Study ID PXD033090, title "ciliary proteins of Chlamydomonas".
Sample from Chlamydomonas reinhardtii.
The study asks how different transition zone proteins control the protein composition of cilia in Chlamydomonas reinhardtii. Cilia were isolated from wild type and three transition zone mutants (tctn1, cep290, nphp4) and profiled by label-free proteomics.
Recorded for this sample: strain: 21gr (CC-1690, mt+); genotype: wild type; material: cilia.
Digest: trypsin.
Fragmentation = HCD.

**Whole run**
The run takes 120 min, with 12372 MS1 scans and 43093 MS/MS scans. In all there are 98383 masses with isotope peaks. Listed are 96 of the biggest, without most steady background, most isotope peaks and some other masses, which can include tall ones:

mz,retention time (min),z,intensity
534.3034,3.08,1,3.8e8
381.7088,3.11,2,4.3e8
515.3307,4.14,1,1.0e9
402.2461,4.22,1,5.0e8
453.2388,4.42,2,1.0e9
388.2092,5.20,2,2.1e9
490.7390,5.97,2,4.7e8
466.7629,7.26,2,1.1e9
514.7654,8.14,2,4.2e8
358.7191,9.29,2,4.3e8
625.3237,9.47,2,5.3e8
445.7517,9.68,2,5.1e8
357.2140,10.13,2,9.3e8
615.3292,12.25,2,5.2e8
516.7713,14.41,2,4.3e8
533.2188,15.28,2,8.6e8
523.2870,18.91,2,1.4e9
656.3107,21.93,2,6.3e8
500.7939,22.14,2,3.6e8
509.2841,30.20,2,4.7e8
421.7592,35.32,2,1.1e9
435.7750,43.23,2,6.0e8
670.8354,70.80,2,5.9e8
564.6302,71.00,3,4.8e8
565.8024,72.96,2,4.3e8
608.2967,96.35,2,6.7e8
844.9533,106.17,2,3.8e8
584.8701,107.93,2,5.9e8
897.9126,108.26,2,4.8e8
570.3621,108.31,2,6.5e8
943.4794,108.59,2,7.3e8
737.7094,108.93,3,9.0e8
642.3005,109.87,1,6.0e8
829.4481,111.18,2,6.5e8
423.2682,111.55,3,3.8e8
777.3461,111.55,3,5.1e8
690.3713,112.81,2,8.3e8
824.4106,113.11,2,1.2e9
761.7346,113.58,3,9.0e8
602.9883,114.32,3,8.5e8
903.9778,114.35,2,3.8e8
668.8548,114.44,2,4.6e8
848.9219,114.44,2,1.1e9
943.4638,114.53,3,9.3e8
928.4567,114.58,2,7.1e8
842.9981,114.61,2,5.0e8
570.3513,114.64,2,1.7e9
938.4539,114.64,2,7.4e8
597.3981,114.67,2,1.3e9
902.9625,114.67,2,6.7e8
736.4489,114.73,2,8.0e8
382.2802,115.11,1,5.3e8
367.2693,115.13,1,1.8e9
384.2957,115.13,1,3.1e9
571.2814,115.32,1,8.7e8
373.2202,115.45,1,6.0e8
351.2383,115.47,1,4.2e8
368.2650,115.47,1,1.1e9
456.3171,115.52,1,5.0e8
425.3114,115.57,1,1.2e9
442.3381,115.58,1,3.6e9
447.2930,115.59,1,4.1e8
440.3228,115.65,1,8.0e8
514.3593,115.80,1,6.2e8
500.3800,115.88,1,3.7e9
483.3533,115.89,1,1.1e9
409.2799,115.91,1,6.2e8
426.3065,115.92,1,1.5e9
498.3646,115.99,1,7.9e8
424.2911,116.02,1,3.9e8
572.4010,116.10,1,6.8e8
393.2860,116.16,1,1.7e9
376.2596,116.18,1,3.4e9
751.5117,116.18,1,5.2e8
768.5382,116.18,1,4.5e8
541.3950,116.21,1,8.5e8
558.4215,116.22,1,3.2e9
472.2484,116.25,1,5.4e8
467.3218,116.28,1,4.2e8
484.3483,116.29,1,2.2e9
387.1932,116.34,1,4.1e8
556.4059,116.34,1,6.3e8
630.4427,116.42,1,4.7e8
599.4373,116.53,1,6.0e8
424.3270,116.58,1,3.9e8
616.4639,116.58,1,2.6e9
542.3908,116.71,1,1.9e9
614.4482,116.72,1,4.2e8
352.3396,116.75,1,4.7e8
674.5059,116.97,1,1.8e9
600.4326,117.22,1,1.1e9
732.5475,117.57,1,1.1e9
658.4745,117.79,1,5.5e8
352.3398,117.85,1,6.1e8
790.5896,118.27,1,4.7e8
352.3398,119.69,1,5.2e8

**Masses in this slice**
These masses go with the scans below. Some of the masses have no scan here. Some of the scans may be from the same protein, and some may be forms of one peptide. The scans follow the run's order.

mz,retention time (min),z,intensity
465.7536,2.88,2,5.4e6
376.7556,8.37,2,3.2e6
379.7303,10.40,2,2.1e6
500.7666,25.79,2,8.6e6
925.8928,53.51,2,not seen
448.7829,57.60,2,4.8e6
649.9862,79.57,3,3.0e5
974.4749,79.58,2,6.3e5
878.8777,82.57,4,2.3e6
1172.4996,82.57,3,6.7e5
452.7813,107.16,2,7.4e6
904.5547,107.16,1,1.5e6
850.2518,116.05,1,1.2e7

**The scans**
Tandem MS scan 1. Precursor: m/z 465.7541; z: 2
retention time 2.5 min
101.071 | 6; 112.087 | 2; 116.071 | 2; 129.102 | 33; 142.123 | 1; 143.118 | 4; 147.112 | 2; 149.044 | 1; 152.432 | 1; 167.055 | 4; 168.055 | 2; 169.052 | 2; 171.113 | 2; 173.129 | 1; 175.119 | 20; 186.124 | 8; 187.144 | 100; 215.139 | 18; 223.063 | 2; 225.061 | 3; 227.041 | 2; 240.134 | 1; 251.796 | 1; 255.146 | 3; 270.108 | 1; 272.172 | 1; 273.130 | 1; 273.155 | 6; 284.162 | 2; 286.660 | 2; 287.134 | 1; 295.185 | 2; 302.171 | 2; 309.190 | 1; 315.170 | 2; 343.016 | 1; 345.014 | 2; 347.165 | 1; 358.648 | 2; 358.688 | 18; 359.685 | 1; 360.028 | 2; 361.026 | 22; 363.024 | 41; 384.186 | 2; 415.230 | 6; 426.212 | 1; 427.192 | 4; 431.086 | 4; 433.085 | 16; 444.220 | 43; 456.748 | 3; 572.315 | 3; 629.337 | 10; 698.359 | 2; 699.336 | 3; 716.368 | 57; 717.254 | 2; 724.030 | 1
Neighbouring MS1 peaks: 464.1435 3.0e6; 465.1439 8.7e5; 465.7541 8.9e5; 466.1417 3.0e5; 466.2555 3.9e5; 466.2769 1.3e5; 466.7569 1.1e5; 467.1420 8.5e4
Ions assigned:
immonium R-NH3: 112.087
y1+: 175.119
internal-GK: 186.124
a2+: 187.144
b2+: 215.139
internal-SGK-H2O: 255.146
internal-PGD: 270.108
internal-SGK: 273.155
b3-H2O+: 284.162
y5++: 286.660
b3+: 302.171
y6++: 315.170
y3+: 347.165
y7++: 358.688
y8++: 415.230
y4-H2O+: 426.212
y4-NH3+: 427.192
y4+: 444.220
p-H2O++: 456.748
y5+: 572.315
y6+: 629.337
y7-H2O+: 698.359
y7-NH3+: 699.336
y7+: 716.368
Top hit: TLSGKPGDR
Conf.: 0.99

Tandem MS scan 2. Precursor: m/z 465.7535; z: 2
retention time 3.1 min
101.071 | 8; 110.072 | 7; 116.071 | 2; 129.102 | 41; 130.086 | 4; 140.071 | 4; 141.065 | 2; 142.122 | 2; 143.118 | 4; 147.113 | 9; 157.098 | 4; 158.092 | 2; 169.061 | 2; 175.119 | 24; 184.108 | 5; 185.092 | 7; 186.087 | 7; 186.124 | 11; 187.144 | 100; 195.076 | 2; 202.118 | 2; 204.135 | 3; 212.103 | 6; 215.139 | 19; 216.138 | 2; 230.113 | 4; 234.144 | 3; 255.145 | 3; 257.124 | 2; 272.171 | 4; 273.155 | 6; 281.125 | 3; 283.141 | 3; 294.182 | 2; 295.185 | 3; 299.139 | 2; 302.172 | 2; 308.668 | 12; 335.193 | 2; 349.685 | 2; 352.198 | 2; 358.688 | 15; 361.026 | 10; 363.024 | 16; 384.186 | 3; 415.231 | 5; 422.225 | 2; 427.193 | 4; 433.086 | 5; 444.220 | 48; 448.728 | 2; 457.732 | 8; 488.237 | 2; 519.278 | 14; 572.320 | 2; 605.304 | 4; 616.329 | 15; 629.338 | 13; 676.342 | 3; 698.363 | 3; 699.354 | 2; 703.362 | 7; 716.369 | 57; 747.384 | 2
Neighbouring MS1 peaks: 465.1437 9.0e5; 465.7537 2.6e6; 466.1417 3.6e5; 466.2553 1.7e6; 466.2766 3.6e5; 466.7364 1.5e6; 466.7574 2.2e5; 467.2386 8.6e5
The same precursor as scan 1. Recurring here: scan 1's b3+, y1+, y4+, y5+, y6+, y7+, y7++ and y8++.
Ions assigned:
y1-NH3+: 158.092
y1+: 175.119
internal-GK: 186.124
a2+: 187.144
b2+: 215.139
internal-SGK-H2O: 255.145
internal-SGK: 273.155
b3+: 302.172
y7-H2O++: 349.685
y7++: 358.688
y8++: 415.231
y4-NH3+: 427.193
y4+: 444.220
y5+: 572.320
y6+: 629.338
y7-H2O+: 698.363
y7+: 716.369
Top hit: TLSGKPGDR
Conf.: 0.99
Likely also present: QTSPPSTSK (2+), giving y1+ 147.113, b2+ 230.113, y2+ 234.144, y3+ 335.193, y4+ 422.225, y5+ 519.278, y6+ 616.329, y7+ 703.362

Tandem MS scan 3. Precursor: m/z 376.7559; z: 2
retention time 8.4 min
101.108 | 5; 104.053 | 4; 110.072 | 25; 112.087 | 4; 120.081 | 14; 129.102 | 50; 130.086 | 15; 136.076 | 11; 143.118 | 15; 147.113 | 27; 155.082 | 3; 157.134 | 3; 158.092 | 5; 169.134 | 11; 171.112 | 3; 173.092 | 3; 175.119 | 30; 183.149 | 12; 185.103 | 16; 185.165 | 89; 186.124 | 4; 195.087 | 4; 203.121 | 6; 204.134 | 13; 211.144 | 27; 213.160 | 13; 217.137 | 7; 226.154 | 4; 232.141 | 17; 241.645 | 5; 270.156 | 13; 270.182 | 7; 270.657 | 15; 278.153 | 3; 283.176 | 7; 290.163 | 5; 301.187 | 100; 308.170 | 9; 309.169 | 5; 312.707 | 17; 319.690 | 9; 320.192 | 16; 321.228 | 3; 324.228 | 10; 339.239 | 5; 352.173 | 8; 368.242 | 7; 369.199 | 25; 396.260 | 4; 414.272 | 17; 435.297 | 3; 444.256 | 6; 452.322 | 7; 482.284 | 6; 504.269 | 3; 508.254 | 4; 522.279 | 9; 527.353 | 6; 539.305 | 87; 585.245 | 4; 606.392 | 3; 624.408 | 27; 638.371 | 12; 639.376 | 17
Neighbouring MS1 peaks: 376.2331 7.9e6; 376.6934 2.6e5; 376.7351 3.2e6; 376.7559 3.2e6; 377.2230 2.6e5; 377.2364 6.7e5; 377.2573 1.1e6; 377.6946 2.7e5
Ions assigned:
a1+: 101.108
y1-H2O+: 129.102
y1-NH3+: 130.086
y1+: 147.113
y2-H2O+: 186.124
y2+: 204.134
b2+: 226.154
y3-H2O+: 283.176
y3+: 301.187
y6++: 312.707
b3-H2O+: 321.228
internal-PLL: 324.228
b3+: 339.239
p-NH3++: 368.242
y4-H2O+: 396.260
y4+: 414.272
b4-NH3+: 435.297
b4+: 452.322
y5+: 527.353
b6+: 606.392
y6+: 624.408
Top hit: KPLLPGK
Conf.: 0.99

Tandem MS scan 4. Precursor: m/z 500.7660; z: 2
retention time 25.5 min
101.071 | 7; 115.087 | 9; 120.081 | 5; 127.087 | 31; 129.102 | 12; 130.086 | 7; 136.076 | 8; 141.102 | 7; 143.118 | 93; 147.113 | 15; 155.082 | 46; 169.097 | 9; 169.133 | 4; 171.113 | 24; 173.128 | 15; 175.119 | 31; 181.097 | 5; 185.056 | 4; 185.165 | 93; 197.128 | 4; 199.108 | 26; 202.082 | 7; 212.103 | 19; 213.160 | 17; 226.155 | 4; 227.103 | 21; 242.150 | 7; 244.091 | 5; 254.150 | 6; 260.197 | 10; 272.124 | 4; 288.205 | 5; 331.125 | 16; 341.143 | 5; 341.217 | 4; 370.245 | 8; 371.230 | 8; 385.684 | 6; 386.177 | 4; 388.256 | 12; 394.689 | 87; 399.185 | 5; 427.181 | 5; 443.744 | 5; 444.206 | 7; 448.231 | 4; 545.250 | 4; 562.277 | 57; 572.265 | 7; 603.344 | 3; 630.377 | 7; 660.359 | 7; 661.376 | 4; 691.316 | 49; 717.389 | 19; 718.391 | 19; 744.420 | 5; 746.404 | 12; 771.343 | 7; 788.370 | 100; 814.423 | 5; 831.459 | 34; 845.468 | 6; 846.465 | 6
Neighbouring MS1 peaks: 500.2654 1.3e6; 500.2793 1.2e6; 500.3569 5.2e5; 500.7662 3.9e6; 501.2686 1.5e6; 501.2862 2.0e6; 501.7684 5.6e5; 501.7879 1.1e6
Ions assigned:
y1+: 175.119
a2+: 185.165
internal-PE-CO: 199.108
b2+: 213.160
internal-PE: 227.103
internal-EN: 244.091
y2+: 288.205
internal-PEN: 341.143
y6-H2O++: 385.684
y6-NH3++: 386.177
y6++: 394.689
y3+: 448.231
y4-NH3+: 545.250
y4+: 562.277
y5+: 691.316
y6-NH3+: 771.343
y6+: 788.370
Top hit: VLPENC(cam)LR
Conf.: 0.99

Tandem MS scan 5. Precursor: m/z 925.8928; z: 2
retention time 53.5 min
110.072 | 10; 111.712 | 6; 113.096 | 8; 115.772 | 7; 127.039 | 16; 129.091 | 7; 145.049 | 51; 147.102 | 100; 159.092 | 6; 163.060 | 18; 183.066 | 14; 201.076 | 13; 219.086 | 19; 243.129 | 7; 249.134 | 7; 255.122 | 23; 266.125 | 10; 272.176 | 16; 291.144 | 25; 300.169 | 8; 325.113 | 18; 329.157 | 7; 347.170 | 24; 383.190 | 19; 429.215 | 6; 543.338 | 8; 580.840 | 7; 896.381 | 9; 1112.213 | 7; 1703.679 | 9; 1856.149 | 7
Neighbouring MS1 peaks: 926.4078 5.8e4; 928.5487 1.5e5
Ions assigned: none made
Top hit: unknown

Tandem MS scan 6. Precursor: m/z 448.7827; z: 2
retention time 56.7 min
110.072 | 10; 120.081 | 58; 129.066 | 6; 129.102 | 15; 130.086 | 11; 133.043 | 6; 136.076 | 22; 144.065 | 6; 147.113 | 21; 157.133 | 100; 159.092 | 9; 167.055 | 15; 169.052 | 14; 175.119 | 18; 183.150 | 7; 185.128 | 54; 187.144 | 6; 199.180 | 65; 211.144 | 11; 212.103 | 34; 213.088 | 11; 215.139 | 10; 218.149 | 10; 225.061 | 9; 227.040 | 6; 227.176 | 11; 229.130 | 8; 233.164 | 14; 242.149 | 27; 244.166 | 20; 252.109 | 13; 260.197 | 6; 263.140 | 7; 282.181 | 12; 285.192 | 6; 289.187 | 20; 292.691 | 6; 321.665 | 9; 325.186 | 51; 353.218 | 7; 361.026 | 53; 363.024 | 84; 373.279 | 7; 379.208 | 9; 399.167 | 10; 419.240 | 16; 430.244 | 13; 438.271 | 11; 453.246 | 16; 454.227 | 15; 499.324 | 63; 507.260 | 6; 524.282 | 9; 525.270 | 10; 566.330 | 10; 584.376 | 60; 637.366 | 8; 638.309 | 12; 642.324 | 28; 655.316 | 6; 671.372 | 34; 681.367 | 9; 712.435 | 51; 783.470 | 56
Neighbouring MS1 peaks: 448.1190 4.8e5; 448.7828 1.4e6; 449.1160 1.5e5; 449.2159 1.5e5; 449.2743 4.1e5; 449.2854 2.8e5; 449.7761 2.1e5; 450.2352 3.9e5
Ions assigned:
y1+: 175.119
b2+: 242.149
a3+: 285.192
y4++: 292.691
y4+: 584.376
y6+: 783.470
Top hit: LQAPRRR
Conf.: 0.50
Not ruled out: LPARQRR [0.20]

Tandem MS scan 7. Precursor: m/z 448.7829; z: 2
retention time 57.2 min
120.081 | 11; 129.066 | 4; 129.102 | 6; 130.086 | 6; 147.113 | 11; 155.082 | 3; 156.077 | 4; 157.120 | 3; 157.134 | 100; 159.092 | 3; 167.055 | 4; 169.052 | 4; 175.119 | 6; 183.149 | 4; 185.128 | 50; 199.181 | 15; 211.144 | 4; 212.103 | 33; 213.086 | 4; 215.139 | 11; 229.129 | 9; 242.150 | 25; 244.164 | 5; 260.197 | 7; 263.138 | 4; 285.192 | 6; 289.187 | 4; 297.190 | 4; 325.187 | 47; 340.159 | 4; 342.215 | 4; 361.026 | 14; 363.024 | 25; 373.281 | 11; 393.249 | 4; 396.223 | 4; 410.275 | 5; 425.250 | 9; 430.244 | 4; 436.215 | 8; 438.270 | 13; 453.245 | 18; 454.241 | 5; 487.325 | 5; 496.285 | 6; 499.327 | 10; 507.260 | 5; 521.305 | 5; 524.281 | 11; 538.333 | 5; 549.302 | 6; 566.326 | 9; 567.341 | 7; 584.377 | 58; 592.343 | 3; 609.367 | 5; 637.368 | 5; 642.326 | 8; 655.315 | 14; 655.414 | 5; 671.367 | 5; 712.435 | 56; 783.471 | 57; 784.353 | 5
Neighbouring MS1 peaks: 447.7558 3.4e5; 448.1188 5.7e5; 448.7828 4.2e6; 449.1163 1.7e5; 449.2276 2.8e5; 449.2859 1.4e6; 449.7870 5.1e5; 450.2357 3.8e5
Ions assigned:
y1+: 175.119
b2+: 242.150
a3+: 285.192
y3+: 487.325
y4-NH3+: 567.341
y4+: 584.377
y5+: 655.414
y6+: 783.471
Top hit: LQAPRRR
Conf.: 0.75

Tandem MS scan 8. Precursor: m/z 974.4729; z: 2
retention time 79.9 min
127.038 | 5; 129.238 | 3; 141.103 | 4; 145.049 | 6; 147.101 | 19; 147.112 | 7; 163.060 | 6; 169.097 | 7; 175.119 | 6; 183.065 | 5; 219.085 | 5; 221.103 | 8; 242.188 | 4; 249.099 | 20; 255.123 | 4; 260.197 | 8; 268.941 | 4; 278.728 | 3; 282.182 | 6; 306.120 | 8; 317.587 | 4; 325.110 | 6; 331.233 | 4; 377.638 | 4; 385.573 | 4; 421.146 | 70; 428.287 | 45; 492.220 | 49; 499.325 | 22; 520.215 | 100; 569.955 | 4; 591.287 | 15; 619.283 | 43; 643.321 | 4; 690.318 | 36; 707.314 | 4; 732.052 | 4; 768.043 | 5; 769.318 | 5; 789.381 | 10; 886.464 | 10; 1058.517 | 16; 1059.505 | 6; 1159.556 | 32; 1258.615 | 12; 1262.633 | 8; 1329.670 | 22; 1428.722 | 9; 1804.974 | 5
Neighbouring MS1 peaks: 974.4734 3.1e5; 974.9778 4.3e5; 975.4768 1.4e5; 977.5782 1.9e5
Ions assigned:
internal-AP-CO: 141.103
y1+: 147.112
internal-AP: 169.097
a2+: 221.103
y2-H2O+: 242.188
b2+: 249.099
y2+: 260.197
internal-PAL: 282.182
b3+: 306.120
y3+: 331.233
b4+: 421.146
y4+: 428.287
a5+: 492.220
y5+: 499.325
b5+: 520.215
a6+: 591.287
b6+: 619.283
b7+: 690.318
b8+: 789.381
y9+: 886.464
y11+: 1058.517
y12+: 1159.556
y13+: 1258.615
y14+: 1329.670
y15+: 1428.722
Top hit: (pyro)-QHGDVVAVTGDGTNDAPALK
Conf.: 0.99

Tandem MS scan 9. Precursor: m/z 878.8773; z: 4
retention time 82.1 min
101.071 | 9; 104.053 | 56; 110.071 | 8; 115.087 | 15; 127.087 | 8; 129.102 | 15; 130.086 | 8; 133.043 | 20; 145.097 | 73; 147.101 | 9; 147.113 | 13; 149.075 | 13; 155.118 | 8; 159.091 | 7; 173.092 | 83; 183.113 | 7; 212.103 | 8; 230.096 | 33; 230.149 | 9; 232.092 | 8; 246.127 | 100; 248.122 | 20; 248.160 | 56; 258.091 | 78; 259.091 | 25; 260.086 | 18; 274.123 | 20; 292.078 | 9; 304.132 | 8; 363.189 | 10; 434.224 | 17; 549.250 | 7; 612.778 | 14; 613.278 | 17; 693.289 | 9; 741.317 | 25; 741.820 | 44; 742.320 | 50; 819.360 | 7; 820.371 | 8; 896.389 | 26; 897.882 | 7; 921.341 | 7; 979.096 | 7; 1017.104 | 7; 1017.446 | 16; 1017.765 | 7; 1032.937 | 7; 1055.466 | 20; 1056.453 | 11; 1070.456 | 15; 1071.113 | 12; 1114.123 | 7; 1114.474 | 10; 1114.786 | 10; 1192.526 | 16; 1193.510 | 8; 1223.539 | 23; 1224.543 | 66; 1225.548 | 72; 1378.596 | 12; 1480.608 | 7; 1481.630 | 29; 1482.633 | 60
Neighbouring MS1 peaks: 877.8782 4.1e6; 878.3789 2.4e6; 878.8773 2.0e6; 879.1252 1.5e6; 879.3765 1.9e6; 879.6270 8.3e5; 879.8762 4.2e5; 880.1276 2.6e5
Ions assigned:
immonium Q: 101.071
immonium M: 104.053
immonium H: 110.071
y1-H2O+: 129.102
y1-NH3+: 130.086
immonium C(cam): 133.043
a2+: 145.097
y1+: 147.113
immonium W: 159.091
b2+: 173.092
y2-H2O+: 230.149
y2+: 248.160
b3+: 304.132
y3+: 363.189
y4+: 434.224
y5+: 549.250
y13++: 819.360
y15++: 896.389
y27+++: 1017.104
y27+++ isotope: 1017.446
y9+: 1055.466
y28+++: 1070.456
y29+++: 1114.123
y10+: 1192.526
y22-NH3++: 1193.510
y11+: 1378.596
b26++: 1482.633
Top hit: TAMC(cam)DYDRPNPGATGNPGC(cam)VWHSQYQDADTK
Conf.: 0.90

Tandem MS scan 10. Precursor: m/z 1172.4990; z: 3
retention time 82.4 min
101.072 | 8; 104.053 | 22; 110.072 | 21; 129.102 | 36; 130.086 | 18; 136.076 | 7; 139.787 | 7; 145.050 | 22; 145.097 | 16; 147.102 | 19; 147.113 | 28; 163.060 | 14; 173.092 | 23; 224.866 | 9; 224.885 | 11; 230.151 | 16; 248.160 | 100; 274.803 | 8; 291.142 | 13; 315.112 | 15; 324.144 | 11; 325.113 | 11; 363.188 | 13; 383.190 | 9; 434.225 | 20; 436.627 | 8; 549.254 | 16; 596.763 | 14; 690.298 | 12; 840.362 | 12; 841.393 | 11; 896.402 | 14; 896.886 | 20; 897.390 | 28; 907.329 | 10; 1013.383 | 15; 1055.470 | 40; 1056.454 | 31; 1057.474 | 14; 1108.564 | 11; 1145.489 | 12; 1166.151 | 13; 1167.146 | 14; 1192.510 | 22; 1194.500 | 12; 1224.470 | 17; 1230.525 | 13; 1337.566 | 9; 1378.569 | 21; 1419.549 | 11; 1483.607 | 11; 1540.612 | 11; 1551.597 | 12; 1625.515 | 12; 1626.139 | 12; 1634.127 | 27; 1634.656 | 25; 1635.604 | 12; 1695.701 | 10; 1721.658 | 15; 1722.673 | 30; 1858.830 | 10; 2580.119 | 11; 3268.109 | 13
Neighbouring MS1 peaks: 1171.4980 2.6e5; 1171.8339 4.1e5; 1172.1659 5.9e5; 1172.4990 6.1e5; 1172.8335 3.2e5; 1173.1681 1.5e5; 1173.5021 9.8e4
Ions assigned:
immonium Q: 101.072
immonium M: 104.053
immonium H: 110.072
y1-H2O+: 129.102
y1-NH3+: 130.086
immonium Y: 136.076
a2+: 145.097
y1+: 147.113
b2+: 173.092
y2-H2O+: 230.151
y2+: 248.160
internal-PGC(cam): 315.112
internal-WH: 324.144
y3+: 363.188
y4+: 434.225
y5+: 549.254
y10++: 596.763
y7+: 840.362
y15++: 896.402
b8+: 1013.383
y9+: 1055.470
y21++: 1145.489
p-NH3+++: 1166.151
y10+: 1192.510
b10+: 1224.470
b24++: 1337.566
b12+: 1378.569
b27++: 1540.612
b16+: 1722.673
Top hit: TAMC(cam)DYDRPNPGATGN(deam)PGC(cam)VWHSQYQDADTK isolated at M+2
Conf.: 0.85

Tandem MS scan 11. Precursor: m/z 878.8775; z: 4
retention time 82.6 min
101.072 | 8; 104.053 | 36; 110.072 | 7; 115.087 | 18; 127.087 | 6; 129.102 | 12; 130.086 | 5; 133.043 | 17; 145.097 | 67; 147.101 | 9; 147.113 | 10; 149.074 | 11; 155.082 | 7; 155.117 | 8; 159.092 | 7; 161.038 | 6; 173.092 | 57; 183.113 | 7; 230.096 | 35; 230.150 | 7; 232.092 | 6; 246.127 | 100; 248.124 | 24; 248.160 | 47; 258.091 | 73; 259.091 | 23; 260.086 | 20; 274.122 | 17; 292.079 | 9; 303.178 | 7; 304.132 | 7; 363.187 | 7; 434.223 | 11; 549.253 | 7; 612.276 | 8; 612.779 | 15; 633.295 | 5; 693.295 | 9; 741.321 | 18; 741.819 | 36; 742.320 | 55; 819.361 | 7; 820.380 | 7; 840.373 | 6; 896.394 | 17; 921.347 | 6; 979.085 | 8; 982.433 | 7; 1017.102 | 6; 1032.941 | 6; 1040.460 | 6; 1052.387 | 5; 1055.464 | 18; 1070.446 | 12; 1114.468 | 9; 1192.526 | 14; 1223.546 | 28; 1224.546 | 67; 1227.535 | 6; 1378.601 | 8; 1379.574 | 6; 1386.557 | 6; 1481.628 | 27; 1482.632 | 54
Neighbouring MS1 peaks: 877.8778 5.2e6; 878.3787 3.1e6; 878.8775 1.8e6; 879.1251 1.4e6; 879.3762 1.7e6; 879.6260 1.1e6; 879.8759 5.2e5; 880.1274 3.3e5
Same precursor as scan 9. Recurring here: that scan's y5+, y9+, y10+, y11+, y13++, y15++, y27+++ and y28+++.
Ions assigned:
immonium Q: 101.072
immonium M: 104.053
immonium H: 110.072
y1-H2O+: 129.102
y1-NH3+: 130.086
immonium C(cam): 133.043
a2+: 145.097
y1+: 147.113
b2-H2O+: 155.082
immonium W: 159.092
b2+: 173.092
y2-H2O+: 230.150
y2+: 248.160
b3+: 304.132
y3+: 363.187
y4+: 434.223
y5+: 549.253
y13++: 819.361
y7+: 840.373
y15++: 896.394
y27+++: 1017.102
y9+: 1055.464
y28+++: 1070.446
y10+: 1192.526
y11+: 1378.601
b26++: 1482.632
Top hit: TAMC(cam)DYDRPNPGATGNPGC(cam)VWHSQYQDADTK
Conf.: 0.90
Likely also present: C(cam)IPC(cam)PSGYWSNEGAR (2+), giving b2+ 274.122, y3+ 303.178, y6+ 633.295, y8+ 982.433, y11+ 1223.546

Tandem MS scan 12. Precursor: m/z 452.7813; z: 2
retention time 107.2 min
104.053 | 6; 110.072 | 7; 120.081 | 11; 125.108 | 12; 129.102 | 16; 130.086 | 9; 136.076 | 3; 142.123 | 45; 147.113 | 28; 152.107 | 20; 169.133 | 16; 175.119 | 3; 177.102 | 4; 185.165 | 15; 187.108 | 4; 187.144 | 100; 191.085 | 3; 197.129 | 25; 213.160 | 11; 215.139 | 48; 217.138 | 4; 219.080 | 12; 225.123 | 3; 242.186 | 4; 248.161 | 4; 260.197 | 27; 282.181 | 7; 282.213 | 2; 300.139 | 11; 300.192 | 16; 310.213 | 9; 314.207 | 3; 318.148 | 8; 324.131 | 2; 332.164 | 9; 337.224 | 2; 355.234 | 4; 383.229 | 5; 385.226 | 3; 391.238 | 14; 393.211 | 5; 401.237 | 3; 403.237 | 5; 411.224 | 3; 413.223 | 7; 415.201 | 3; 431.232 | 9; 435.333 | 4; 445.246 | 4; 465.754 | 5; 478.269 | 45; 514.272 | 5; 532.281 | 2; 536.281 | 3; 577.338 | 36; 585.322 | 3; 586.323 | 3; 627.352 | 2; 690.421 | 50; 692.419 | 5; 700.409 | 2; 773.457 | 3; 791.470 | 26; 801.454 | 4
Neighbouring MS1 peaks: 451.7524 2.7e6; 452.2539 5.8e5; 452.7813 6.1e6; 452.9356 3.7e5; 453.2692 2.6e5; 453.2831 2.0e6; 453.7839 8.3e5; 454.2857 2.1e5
Ions assigned:
immonium M: 104.053
y1-H2O+: 129.102
y1-NH3+: 130.086
y1+: 147.113
internal-LV-CO: 185.165
internal-VS: 187.108
a2+: 187.144
internal-SM-CO: 191.085
b2-H2O+: 197.129
internal-LV: 213.160
b2+: 215.139
internal-SM: 219.080
y2-H2O+: 242.186
y2+: 260.197
internal-LVS-H2O: 282.181
internal-VSM-H2O: 300.139
internal-LVS: 300.192
b3-H2O+: 310.213
internal-TLV: 314.207
internal-VSM: 318.148
internal-SML: 332.164
y3+: 391.238
internal-TLVS: 401.237
internal-LVSM: 431.232
y4+: 478.269
y5+: 577.338
b6-H2O+: 627.352
y6+: 690.421
y7-H2O+: 773.457
y7+: 791.470
Top hit: LTLVSMLK
Conf.: 0.99

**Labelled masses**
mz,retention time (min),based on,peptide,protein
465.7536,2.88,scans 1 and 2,TLSGKPGDR,Calcium-transporting ATPase (A0A2K3D2Z5)
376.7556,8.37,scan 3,KPLLPGK,Mitogen-activated protein kinase (A8IKD6)
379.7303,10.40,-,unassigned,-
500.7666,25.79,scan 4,VLPENC(cam)LR,Calcium-transporting ATPase (A0A2K3D2Z5)
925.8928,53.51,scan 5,unassigned,-
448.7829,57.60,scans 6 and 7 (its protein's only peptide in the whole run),LQAPRRR (uncertain),"Uncharacterized protein (A0A2K3DSC1), if the peptide is right (rests on one peptide)"
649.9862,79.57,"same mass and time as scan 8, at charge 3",(pyro)-QHGDVVAVTGDGTNDAPALK,Calcium-transporting ATPase (A0A2K3D2Z5)
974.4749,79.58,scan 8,(pyro)-QHGDVVAVTGDGTNDAPALK,Calcium-transporting ATPase (A0A2K3D2Z5)
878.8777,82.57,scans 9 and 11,TAMC(cam)DYDRPNPGATGNPGC(cam)VWHSQYQDADTK,Calcium-transporting ATPase (A0A2K3D2Z5)
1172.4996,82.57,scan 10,TAMC(cam)DYDRPNPGATGN(deam)PGC(cam)VWHSQYQDADTK isolated at M+2,Calcium-transporting ATPase (A0A2K3D2Z5)
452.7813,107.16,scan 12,LTLVSMLK,Calcium-transporting ATPase (A0A2K3D2Z5)
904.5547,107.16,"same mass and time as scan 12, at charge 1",LTLVSMLK,Calcium-transporting ATPase (A0A2K3D2Z5)
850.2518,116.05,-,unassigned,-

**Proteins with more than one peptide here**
- Scans 1, 2, 4, 8, 9, 10, 11 and 12: 5 peptides of Calcium-transporting ATPase (CHLRE_12g505350v5, A0A2K3D2Z5). These scans cover residues 662-689, 920-950, 1062-1069 and 1080-1088 of its 1127 residues.